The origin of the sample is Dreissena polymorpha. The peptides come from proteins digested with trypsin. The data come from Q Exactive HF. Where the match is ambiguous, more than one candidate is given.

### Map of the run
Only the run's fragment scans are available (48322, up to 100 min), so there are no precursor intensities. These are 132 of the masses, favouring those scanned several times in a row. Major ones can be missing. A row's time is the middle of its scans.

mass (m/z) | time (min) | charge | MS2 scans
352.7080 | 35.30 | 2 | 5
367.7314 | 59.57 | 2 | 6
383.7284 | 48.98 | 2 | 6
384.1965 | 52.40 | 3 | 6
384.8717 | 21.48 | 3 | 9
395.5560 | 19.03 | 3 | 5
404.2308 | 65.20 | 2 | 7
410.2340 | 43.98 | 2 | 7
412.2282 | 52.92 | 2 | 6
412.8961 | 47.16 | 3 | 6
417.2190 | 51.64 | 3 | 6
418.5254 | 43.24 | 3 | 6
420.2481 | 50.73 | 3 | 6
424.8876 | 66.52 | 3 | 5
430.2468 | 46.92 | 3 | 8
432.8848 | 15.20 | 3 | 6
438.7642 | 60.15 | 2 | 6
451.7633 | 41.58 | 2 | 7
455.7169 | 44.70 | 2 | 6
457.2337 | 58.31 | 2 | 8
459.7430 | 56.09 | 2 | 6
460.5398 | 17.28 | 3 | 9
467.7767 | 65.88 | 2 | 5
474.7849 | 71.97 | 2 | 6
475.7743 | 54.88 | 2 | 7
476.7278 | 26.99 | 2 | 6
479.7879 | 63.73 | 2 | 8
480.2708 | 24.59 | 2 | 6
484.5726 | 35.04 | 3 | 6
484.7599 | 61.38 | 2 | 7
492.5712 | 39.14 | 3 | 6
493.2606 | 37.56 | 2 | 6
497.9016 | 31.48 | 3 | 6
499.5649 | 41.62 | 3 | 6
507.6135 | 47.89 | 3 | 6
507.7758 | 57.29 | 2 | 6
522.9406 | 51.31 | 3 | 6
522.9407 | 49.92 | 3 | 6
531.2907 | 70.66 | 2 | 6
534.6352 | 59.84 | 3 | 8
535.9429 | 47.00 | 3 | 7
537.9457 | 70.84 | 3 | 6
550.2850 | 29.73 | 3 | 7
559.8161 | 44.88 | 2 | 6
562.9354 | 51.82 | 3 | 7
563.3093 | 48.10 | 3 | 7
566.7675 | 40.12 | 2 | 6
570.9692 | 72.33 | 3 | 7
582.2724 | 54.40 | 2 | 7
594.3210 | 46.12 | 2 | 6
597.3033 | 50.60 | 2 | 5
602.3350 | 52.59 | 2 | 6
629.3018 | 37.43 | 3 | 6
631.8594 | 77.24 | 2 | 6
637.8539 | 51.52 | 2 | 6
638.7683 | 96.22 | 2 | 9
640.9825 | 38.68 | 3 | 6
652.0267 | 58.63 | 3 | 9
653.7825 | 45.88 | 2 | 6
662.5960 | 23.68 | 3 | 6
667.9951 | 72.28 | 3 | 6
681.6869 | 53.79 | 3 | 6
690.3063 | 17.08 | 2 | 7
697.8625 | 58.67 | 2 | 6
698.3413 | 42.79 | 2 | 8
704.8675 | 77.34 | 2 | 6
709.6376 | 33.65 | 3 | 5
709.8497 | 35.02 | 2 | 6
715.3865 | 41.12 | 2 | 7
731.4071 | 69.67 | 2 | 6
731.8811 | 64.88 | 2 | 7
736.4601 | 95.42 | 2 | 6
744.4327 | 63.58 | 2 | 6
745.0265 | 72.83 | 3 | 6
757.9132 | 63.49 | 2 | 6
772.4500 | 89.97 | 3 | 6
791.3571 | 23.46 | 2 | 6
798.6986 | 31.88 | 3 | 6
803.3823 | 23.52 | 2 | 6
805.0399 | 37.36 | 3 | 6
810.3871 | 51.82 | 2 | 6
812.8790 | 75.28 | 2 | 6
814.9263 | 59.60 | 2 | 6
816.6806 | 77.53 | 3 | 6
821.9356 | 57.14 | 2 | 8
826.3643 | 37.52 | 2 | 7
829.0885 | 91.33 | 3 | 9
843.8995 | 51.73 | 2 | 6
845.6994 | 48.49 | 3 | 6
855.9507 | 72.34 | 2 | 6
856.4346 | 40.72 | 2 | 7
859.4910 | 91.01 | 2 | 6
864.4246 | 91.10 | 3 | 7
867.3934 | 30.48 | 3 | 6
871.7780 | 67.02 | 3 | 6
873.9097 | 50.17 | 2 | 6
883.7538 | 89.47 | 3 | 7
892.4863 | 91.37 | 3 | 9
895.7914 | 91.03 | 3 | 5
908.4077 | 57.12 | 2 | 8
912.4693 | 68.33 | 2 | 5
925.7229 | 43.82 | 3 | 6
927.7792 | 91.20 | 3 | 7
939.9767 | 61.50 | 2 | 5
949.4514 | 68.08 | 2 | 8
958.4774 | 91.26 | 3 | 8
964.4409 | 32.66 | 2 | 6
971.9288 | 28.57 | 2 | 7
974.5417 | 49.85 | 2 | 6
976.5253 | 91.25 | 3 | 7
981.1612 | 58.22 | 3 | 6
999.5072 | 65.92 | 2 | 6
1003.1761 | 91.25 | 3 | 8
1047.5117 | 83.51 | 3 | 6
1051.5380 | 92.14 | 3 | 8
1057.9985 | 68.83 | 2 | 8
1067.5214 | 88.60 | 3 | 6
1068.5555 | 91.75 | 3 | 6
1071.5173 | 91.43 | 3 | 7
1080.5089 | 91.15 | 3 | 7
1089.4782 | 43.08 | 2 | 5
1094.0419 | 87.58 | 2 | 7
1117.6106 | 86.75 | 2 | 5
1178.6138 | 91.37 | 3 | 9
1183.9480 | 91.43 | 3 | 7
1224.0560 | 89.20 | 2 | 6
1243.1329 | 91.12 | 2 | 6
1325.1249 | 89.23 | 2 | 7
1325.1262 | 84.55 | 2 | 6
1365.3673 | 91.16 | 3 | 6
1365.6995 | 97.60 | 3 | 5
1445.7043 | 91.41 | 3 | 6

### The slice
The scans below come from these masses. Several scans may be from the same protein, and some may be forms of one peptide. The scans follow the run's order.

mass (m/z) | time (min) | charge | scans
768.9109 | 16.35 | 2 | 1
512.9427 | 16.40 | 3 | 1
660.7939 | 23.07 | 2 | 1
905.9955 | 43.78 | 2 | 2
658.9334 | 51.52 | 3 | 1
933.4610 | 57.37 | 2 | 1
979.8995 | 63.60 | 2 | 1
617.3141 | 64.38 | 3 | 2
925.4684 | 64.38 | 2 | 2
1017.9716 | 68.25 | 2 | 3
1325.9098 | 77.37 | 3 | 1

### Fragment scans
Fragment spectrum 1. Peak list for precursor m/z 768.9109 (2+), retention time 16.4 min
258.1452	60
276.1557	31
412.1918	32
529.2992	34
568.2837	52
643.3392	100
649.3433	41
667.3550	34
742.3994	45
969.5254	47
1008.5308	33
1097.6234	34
Call: TGGSHKVQVGGPGVEK
Reliability: 0.90
Alternative assignments: none
Source protein: Filamin-A (DPMN_032751, A0A9D4RKE0)
Interpreted peaks: 276.16 = y(2)+ | 529.30 = y(5)+ | 643.34 = y(7)+ | 742.40 = y(8)+ | 969.53 = y(10)+ | 1097.62 = y(11)+ | 568.28 = b(6)+ | 667.36 = b(7)+ | 1008.53 = b(11)+ | 258.15 = y(2)-H2O+ | 649.34 = b(7)-H2O+

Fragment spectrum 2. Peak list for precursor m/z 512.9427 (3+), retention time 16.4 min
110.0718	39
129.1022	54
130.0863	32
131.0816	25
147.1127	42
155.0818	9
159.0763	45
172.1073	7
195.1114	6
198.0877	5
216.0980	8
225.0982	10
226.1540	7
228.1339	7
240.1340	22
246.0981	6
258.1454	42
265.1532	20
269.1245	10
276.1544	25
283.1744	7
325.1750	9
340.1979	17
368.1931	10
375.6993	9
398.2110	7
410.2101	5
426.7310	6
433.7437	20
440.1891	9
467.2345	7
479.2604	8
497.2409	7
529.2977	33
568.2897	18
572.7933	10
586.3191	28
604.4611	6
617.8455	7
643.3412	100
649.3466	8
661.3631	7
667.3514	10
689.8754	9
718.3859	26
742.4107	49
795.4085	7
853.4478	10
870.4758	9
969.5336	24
Same neutral mass as scan 1, in a different charge state and at about the same time. Recurring here: scan 1's b(6)+, b(7)+, y(2)+, y(5)+, y(7)+, y(8)+ and y(10)+.
Call: TGGSHKVQVGGPGVEK
Reliability: 0.99
Alternative assignments: none
Source protein: Filamin-A (DPMN_032751, A0A9D4RKE0)
Interpreted peaks: 147.11 = y(1)+ | 276.15 = y(2)+ | 529.30 = y(5)+ | 265.15 = y(5)++ | 586.32 = y(6)+ | 643.34 = y(7)+ | 742.41 = y(8)+ | 870.48 = y(9)+ | 969.53 = y(10)+ | 617.85 = y(12)++ | 661.36 = y(13)++ | 689.88 = y(14)++ | 718.39 = y(15)++ | 479.26 = y(15)+++ | 159.08 = b(2)+ | 216.10 = b(3)+ | 440.19 = b(5)+ | 568.29 = b(6)+ | 667.35 = b(7)+ | 795.41 = b(8)+ | 398.21 = b(8)++ | 129.10 = y(1)-H2O+ | 130.09 = y(1)-NH3+ | 258.15 = y(2)-H2O+ | 853.45 = y(9)-NH3+ | 426.73 = y(9)-H2O++ | 198.09 = b(3)-H2O+ | 649.35 = b(7)-H2O+ | 325.18 = b(7)-H2O++ | 572.79 = b(13)-H2O++ | 131.08 = a(2)+ | 155.08 = internal GP | 225.10 = internal SH | 228.13 = internal VQ | 269.12 = internal GGPG | 110.07 = imm(H)

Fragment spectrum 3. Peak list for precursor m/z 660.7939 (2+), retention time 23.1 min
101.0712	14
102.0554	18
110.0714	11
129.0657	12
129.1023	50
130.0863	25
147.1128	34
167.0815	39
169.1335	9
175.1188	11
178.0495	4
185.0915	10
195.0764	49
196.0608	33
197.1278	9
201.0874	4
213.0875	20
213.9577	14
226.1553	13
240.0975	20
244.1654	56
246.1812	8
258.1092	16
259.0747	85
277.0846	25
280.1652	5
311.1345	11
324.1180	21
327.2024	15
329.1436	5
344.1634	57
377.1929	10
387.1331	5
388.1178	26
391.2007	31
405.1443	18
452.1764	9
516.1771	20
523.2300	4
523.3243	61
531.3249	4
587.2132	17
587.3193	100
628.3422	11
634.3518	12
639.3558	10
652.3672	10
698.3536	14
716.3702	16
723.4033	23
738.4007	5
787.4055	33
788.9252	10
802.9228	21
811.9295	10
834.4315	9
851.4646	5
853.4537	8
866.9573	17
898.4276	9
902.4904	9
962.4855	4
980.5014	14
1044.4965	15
Call: EM[Oxidation]EQAEPVM[Oxidation]PK
Reliability: 0.99
Alternative assignments: none
Source protein: Filamin-A (DPMN_032751, A0A9D4RKE0)
Interpreted peaks: 147.11 = y(1)+ | 244.17 = y(2)+ | 391.20 = y(3)+ | 587.32 = y(5)+ | 716.37 = y(6)+ | 787.41 = y(7)+ | 1044.50 = y(9)+ | 277.08 = b(2)+ | 129.10 = y(1)-H2O+ | 130.09 = y(1)-NH3+ | 226.16 = y(2)-H2O+ | 327.20 = y(3)-CH4SO+ | 523.32 = y(5)-CH4SO+ | 652.37 = y(6)-CH4SO+ | 698.35 = y(6)-H2O+ | 723.40 = y(7)-CH4SO+ | 851.46 = y(8)-CH4SO+ | 898.43 = y(8)-NH3+ | 980.50 = y(9)-CH4SO+ | 213.09 = b(2)-CH4SO+ | 259.07 = b(2)-H2O+ | 388.12 = b(3)-H2O+ | 516.18 = b(4)-H2O+ | 587.21 = b(5)-H2O+ | 102.06 = a(1)+ | 169.13 = internal PV-CO | 197.13 = internal PV | 201.09 = internal AE | 240.10 = internal EQ-H2O | 258.11 = internal EQ | 311.13 = internal EQA-H2O | 329.14 = internal EQA | 344.16 = internal PVM[Oxidation] | 387.13 = internal M[Oxidation]EQ-H2O | 405.14 = internal M[Oxidation]EQ | 101.07 = imm(Q)

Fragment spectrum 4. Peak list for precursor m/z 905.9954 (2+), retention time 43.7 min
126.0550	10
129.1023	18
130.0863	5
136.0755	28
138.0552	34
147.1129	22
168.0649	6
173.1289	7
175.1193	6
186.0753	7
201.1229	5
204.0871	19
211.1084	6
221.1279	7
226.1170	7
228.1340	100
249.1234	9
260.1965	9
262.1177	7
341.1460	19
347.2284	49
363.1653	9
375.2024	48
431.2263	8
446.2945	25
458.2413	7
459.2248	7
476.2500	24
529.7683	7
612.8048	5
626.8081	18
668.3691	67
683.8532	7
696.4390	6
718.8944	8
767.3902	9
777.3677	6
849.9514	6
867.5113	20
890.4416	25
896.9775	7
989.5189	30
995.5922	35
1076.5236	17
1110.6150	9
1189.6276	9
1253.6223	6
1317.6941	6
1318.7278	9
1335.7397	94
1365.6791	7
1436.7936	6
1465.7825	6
Call: INFTPQDKGNHIVSIK
Reliability: 0.99
Alternative assignments: none
Source protein: Filamin-A (DPMN_032751, A0A9D4RKE0)
Interpreted peaks: 147.11 = y(1)+ | 260.20 = y(2)+ | 347.23 = y(3)+ | 446.29 = y(4)+ | 696.44 = y(6)+ | 867.51 = y(8)+ | 995.59 = y(9)+ | 1110.62 = y(10)+ | 1335.74 = y(12)+ | 668.37 = y(12)++ | 1436.79 = y(13)+ | 718.89 = y(13)++ | 228.13 = b(2)+ | 375.20 = b(3)+ | 476.25 = b(4)+ | 626.81 = b(11)++ | 1365.68 = b(12)+ | 129.10 = y(1)-H2O+ | 130.09 = y(1)-NH3+ | 1318.73 = y(12)-NH3+ | 211.11 = b(2)-NH3+ | 458.24 = b(4)-H2O+ | 459.22 = b(4)-NH3+ | 767.39 = b(14)-H2O++ | 896.98 = parent-H2O++ | 173.13 = internal SI-CO | 201.12 = internal SI | 221.13 = internal FT-CO | 226.12 = internal PQ | 249.12 = internal FT | 262.12 = internal NF | 341.15 = internal PQD | 363.17 = internal NFT

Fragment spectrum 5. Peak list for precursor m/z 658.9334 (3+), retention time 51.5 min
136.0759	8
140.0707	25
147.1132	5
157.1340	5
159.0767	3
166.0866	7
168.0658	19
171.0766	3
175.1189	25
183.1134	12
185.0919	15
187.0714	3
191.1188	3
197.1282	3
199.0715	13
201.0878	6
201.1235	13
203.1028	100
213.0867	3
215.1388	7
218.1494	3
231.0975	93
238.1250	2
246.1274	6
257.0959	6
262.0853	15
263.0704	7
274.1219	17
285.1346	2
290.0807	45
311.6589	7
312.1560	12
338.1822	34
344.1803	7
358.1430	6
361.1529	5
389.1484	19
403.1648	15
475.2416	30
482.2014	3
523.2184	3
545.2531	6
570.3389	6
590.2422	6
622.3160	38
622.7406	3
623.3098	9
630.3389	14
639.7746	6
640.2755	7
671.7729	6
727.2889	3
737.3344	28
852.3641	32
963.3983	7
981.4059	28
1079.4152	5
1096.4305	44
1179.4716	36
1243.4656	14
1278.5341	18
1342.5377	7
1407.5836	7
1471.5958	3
Call: TELC[Carbamidomethyl]EVM[Oxidation]DEDDFHYR
Reliability: 0.99
Alternative assignments: none
Source protein: Filamin-A (DPMN_032751, A0A9D4RKE0)
Interpreted peaks: 175.12 = y(1)+ | 338.18 = y(2)+ | 475.24 = y(3)+ | 238.13 = y(3)++ | 622.32 = y(4)+ | 311.66 = y(4)++ | 737.33 = y(5)+ | 852.36 = y(6)+ | 981.41 = y(7)+ | 1096.43 = y(8)+ | 1243.47 = y(9)+ | 1342.54 = y(10)+ | 671.77 = y(10)++ | 231.10 = b(2)+ | 344.18 = b(3)+ | 963.40 = y(7)-H2O+ | 482.20 = y(7)-H2O++ | 1079.42 = y(8)-NH3+ | 1179.47 = y(9)-CH4SO+ | 1278.53 = y(10)-CH4SO+ | 639.77 = y(10)-CH4SO++ | 1407.58 = y(11)-CH4SO+ | 727.29 = y(11)-H2O++ | 213.09 = b(2)-H2O+ | 203.10 = a(2)+ | 246.13 = internal LC[Carbamidomethyl]-CO | 262.09 = internal C[Carbamidomethyl]E-CO | 263.07 = internal M[Oxidation]D | 274.12 = internal LC[Carbamidomethyl] | 285.13 = internal FH | 290.08 = internal C[Carbamidomethyl]E | 389.15 = internal C[Carbamidomethyl]EV | 403.16 = internal ELC[Carbamidomethyl] | 136.08 = imm(Y) | 640.28 = y(10)-CH4SO++ 13C

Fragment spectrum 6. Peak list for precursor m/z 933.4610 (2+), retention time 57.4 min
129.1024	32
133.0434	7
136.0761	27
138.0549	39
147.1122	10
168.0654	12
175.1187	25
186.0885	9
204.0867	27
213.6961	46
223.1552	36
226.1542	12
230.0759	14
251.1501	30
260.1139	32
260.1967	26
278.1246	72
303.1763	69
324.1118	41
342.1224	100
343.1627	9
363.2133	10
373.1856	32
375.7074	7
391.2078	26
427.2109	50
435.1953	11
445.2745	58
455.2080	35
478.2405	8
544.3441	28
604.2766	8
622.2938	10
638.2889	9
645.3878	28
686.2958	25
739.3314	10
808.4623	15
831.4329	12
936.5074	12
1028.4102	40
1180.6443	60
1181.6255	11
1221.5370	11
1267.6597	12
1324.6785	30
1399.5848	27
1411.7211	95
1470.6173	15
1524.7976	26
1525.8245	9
Call: GM[Oxidation]HISGSPFQYTVGQLK
Reliability: 0.99
Alternative assignments: none
Source protein: Filamin-A (DPMN_032751, A0A9D4RKE0)
Interpreted peaks: 147.11 = y(1)+ | 260.20 = y(2)+ | 445.27 = y(4)+ | 544.34 = y(5)+ | 645.39 = y(6)+ | 808.46 = y(7)+ | 936.51 = y(8)+ | 1180.64 = y(10)+ | 1267.66 = y(11)+ | 1324.68 = y(12)+ | 1411.72 = y(13)+ | 1524.80 = y(14)+ | 831.43 = y(15)++ | 342.12 = b(3)+ | 455.21 = b(4)+ | 686.30 = b(7)+ | 1221.54 = b(11)+ | 129.10 = y(1)-H2O+ | 278.12 = b(3)-CH4SO+ | 324.11 = b(3)-H2O+ | 391.21 = b(4)-CH4SO+ | 478.24 = b(5)-CH4SO+ | 622.29 = b(7)-CH4SO+ | 427.21 = a(4)+ | 186.09 = internal GQ | 223.16 = internal HI-CO | 251.15 = internal HI | 373.19 = internal PFQ | 136.08 = imm(Y)

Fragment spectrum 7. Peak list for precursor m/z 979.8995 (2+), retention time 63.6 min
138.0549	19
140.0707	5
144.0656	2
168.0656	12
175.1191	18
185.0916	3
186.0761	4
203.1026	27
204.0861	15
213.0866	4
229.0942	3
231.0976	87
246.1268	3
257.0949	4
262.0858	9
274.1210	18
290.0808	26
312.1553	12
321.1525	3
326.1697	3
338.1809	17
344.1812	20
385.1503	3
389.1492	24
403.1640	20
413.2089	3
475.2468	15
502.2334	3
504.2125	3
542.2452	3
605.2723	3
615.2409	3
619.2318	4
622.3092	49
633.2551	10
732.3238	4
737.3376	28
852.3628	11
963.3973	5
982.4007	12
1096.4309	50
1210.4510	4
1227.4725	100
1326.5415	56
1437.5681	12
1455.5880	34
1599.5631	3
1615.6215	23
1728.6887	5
Relative to scan 5, this peptide measures about 15.99 Da lighter. The peaks in common include that scan's b(2)+, b(3)+, y(1)+, y(2)+, y(4)+, y(5)+, y(6)+ and y(8)+. Moved by the same mass: that scan's y(9)+ to 1227.47, y(10)+ to 1326.54.
Call: TELC[Carbamidomethyl]EVMDEDDFHYR
Reliability: 0.99
Alternative assignments: none
Source protein: Filamin-A (DPMN_032751, A0A9D4RKE0)
Interpreted peaks: 175.12 = y(1)+ | 338.18 = y(2)+ | 622.31 = y(4)+ | 737.34 = y(5)+ | 852.36 = y(6)+ | 1096.43 = y(8)+ | 1227.47 = y(9)+ | 1326.54 = y(10)+ | 1455.59 = y(11)+ | 1615.62 = y(12)+ | 1728.69 = y(13)+ | 231.10 = b(2)+ | 344.18 = b(3)+ | 504.21 = b(4)+ | 633.26 = b(5)+ | 732.32 = b(6)+ | 321.15 = y(2)-NH3+ | 963.40 = y(7)-H2O+ | 1210.45 = y(9)-NH3+ | 1437.57 = y(11)-H2O+ | 213.09 = b(2)-H2O+ | 326.17 = b(3)-H2O+ | 615.24 = b(5)-H2O+ | 203.10 = a(2)+ | 246.13 = internal LC[Carbamidomethyl]-CO | 262.09 = internal C[Carbamidomethyl]E-CO | 274.12 = internal LC[Carbamidomethyl] | 290.08 = internal C[Carbamidomethyl]E | 389.15 = internal C[Carbamidomethyl]EV | 403.16 = internal ELC[Carbamidomethyl] | 502.23 = internal LC[Carbamidomethyl]EV

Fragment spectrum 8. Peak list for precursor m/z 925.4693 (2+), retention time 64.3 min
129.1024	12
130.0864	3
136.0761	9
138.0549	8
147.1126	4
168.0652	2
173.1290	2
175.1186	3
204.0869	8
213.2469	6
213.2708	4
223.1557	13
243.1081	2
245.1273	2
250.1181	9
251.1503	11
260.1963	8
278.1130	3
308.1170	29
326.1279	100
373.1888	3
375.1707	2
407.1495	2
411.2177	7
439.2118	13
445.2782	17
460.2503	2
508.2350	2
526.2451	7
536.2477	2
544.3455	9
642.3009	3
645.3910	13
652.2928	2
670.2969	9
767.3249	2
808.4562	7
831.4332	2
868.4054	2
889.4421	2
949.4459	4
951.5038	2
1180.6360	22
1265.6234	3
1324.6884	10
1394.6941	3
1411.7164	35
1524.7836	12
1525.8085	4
Against scan 6, this peptide measures about 15.98 Da lighter. Shared peaks include that scan's y(4)+, y(5)+, y(6)+, y(7)+, y(10)+, y(12)+, y(13)+ and y(15)++. Shifted by that mass: scan 6's b(7)+ to 670.30.
Call: GMHISGSPFQYTVGQLK
Reliability: 0.99
Alternative assignments: none
Source protein: Filamin-A (DPMN_032751, A0A9D4RKE0)
Interpreted peaks: 147.11 = y(1)+ | 260.20 = y(2)+ | 445.28 = y(4)+ | 544.35 = y(5)+ | 645.39 = y(6)+ | 808.46 = y(7)+ | 1180.64 = y(10)+ | 1324.69 = y(12)+ | 1411.72 = y(13)+ | 831.43 = y(15)++ | 326.13 = b(3)+ | 439.21 = b(4)+ | 526.25 = b(5)+ | 670.30 = b(7)+ | 129.10 = y(1)-H2O+ | 130.09 = y(1)-NH3+ | 460.25 = y(8)-NH3++ | 1394.69 = y(13)-NH3+ | 308.12 = b(3)-H2O+ | 508.24 = b(5)-H2O+ | 652.29 = b(7)-H2O+ | 375.17 = b(8)-H2O++ | 411.22 = a(4)+ | 642.30 = a(7)+ | 223.16 = internal HI-CO | 245.13 = internal PF | 251.15 = internal HI | 373.19 = internal PFQ | 536.25 = internal PFQY | 136.08 = imm(Y)

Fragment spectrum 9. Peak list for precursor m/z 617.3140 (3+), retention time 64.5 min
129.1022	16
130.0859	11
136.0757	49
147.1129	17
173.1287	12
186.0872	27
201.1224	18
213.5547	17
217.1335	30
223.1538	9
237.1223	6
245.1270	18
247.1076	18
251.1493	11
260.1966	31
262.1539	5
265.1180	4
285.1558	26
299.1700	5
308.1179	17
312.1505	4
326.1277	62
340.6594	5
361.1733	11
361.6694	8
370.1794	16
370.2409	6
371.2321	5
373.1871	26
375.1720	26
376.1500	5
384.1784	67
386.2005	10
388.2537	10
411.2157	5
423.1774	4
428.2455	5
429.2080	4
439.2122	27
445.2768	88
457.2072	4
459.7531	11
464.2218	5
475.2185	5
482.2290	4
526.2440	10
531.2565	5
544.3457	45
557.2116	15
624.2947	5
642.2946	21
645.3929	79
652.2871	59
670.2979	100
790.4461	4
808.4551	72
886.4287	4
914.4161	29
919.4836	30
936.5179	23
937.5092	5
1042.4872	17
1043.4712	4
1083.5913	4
Same neutral mass as scan 8, in a different charge state and at about the same time. Recurring here: that scan's b(5)+, b(7)+, y(1)+, y(2)+, y(4)+, y(5)+, y(6)+ and y(7)+.
Call: GMHISGSPFQYTVGQLK
Reliability: 0.99
Alternative assignments: none
Source protein: Filamin-A (DPMN_032751, A0A9D4RKE0)
Interpreted peaks: 147.11 = y(1)+ | 260.20 = y(2)+ | 388.25 = y(3)+ | 445.28 = y(4)+ | 544.35 = y(5)+ | 645.39 = y(6)+ | 808.46 = y(7)+ | 936.52 = y(8)+ | 1083.59 = y(9)+ | 326.13 = b(3)+ | 439.21 = b(4)+ | 526.24 = b(5)+ | 670.30 = b(7)+ | 384.18 = b(8)++ | 914.42 = b(9)+ | 129.10 = y(1)-H2O+ | 130.09 = y(1)-NH3+ | 371.23 = y(3)-NH3+ | 428.25 = y(4)-NH3+ | 790.45 = y(7)-H2O+ | 919.48 = y(8)-NH3+ | 459.75 = y(8)-H2O++ | 308.12 = b(3)-H2O+ | 652.29 = b(7)-H2O+ | 375.17 = b(8)-H2O++ | 411.22 = a(4)+ | 886.43 = a(9)+ | 173.13 = internal IS-CO | 186.09 = internal GQ | 201.12 = internal IS | 217.13 = internal PF-CO | 223.15 = internal HI-CO | 237.12 = internal YT-CO | 245.13 = internal PF | 247.11 = internal YT-H2O | 251.15 = internal HI | 265.12 = internal YT | 285.16 = internal VGQ | 299.17 = internal GQL | 373.19 = internal PFQ | 386.20 = internal TVGQ | 136.08 = imm(Y)

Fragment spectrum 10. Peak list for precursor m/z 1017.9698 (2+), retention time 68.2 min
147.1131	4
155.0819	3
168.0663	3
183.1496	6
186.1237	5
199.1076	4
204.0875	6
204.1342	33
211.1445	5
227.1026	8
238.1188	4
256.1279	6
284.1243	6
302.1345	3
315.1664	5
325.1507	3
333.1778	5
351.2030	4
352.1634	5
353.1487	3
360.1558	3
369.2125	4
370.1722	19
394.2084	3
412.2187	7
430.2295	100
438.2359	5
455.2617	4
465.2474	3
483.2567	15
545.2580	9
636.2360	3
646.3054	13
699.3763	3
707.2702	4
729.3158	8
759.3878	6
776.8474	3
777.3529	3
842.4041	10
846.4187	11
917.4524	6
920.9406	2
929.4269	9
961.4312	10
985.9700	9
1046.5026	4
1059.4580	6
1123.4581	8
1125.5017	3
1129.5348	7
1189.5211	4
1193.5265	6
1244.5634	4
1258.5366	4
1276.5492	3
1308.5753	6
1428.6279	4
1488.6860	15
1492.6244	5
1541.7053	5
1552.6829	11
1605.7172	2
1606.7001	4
Call: IPGTNPFDM[Oxidation]EASITDPEGK
Reliability: 0.99
Alternative assignments: none
Source protein: Filamin-A (DPMN_032751, A0A9D4RKE0)
Interpreted peaks: 147.11 = y(1)+ | 204.13 = y(2)+ | 333.18 = y(3)+ | 430.23 = y(4)+ | 545.26 = y(5)+ | 646.31 = y(6)+ | 759.39 = y(7)+ | 846.42 = y(8)+ | 917.45 = y(9)+ | 1046.50 = y(10)+ | 1193.53 = y(11)+ | 1308.58 = y(12)+ | 1552.68 = y(14)+ | 776.85 = y(14)++ | 961.43 = y(18)++ | 211.14 = b(2)+ | 369.21 = b(4)+ | 483.26 = b(5)+ | 842.40 = b(8)+ | 1189.52 = b(11)+ | 1276.55 = b(12)+ | 1605.72 = b(15)+ | 186.12 = y(2)-H2O+ | 315.17 = y(3)-H2O+ | 412.22 = y(4)-H2O+ | 1129.53 = y(11)-CH4SO+ | 1244.56 = y(12)-CH4SO+ | 1488.69 = y(14)-CH4SO+ | 929.43 = y(18)-CH4SO++ | 351.20 = b(4)-H2O+ | 465.25 = b(5)-H2O+ | 1258.54 = b(12)-H2O+ | 1541.71 = b(15)-CH4SO+ | 183.15 = a(2)+ | 455.26 = a(5)+ | 985.97 = parent-CH4SO++ | 155.08 = internal PG | 199.11 = internal PE-CO | 227.10 = internal PE | 238.12 = internal PGT-H2O | 256.13 = internal PGT | 284.12 = internal PEG | 360.16 = internal PFD | 370.17 = internal PGTN | 636.24 = internal PFDM[Oxidation]E | 707.27 = internal PFDM[Oxidation]EA | 777.35 = y(14)++ 13C

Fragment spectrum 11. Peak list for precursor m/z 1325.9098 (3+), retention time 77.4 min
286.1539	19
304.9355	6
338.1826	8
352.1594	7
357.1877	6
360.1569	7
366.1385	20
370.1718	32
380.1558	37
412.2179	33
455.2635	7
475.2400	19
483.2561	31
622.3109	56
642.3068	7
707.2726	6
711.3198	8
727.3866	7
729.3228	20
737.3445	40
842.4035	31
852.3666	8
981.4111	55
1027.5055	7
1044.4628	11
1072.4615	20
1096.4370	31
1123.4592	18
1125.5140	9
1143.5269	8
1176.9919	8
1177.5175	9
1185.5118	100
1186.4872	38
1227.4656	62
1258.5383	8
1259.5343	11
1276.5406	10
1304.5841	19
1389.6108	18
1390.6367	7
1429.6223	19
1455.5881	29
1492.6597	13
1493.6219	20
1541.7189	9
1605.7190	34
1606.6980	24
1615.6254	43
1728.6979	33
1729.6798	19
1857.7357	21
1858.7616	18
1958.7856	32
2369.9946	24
Call: IPGTNPFDM[Oxidation]EASITDPEGKTELC[Carbamidomethyl]EVMDEDDFHYR at M+1
Reliability: 0.99
Alternative assignments: none
Source protein: Filamin-A (DPMN_032751, A0A9D4RKE0)
Interpreted peaks: 338.18 = y(2)+ | 475.24 = y(3)+ | 622.31 = y(4)+ | 737.34 = y(5)+ | 852.37 = y(6)+ | 981.41 = y(7)+ | 1096.44 = y(8)+ | 1227.47 = y(9)+ | 1455.59 = y(11)+ | 1615.63 = y(12)+ | 1728.70 = y(13)+ | 1857.74 = y(14)+ | 1958.79 = y(15)+ | 1072.46 = y(17)++ | 2369.99 = y(19)+ | 1185.51 = y(19)++ | 1493.62 = y(25)++ | 483.26 = b(5)+ | 727.39 = b(7)+ | 842.40 = b(8)+ | 1276.54 = b(12)+ | 1389.61 = b(13)+ | 1605.72 = b(15)+ | 1176.99 = y(19)-NH3++ | 1258.54 = b(12)-H2O+ | 1259.53 = b(12)-NH3+ | 1541.72 = b(15)-CH4SO+ | 455.26 = a(5)+ | 360.16 = internal PFD | 370.17 = internal PGTN | 412.22 = internal PEGK | 642.31 = internal PEGKTE | 707.27 = internal PFDM[Oxidation]EA

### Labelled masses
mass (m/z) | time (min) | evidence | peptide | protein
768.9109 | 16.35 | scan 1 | TGGSHKVQVGGPGVEK | Filamin-A (A0A9D4RKE0)
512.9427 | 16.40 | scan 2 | TGGSHKVQVGGPGVEK | Filamin-A (A0A9D4RKE0)
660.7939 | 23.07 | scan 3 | EM[Oxidation]EQAEPVM[Oxidation]PK | Filamin-A (A0A9D4RKE0)
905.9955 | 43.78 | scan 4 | INFTPQDKGNHIVSIK | Filamin-A (A0A9D4RKE0)
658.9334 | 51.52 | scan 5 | TELC[Carbamidomethyl]EVM[Oxidation]DEDDFHYR | Filamin-A (A0A9D4RKE0)
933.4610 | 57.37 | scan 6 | GM[Oxidation]HISGSPFQYTVGQLK | Filamin-A (A0A9D4RKE0)
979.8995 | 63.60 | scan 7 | TELC[Carbamidomethyl]EVMDEDDFHYR | Filamin-A (A0A9D4RKE0)
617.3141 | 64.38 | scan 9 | GMHISGSPFQYTVGQLK | Filamin-A (A0A9D4RKE0)
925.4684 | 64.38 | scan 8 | GMHISGSPFQYTVGQLK | Filamin-A (A0A9D4RKE0)
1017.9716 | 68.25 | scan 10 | IPGTNPFDM[Oxidation]EASITDPEGK | Filamin-A (A0A9D4RKE0)
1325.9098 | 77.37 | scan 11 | IPGTNPFDM[Oxidation]EASITDPEGKTELC[Carbamidomethyl]EVMDEDDFHYR at M+1 | Filamin-A (A0A9D4RKE0)

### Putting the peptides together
- Scans 1, 2, 3, 4, 5, 6, 7, 8, 9, 10 and 11: 7 peptides of Filamin-A (DPMN_032751, A0A9D4RKE0). These scans cover residues 356-366, 375-424 and 427-459 of its 916 residues.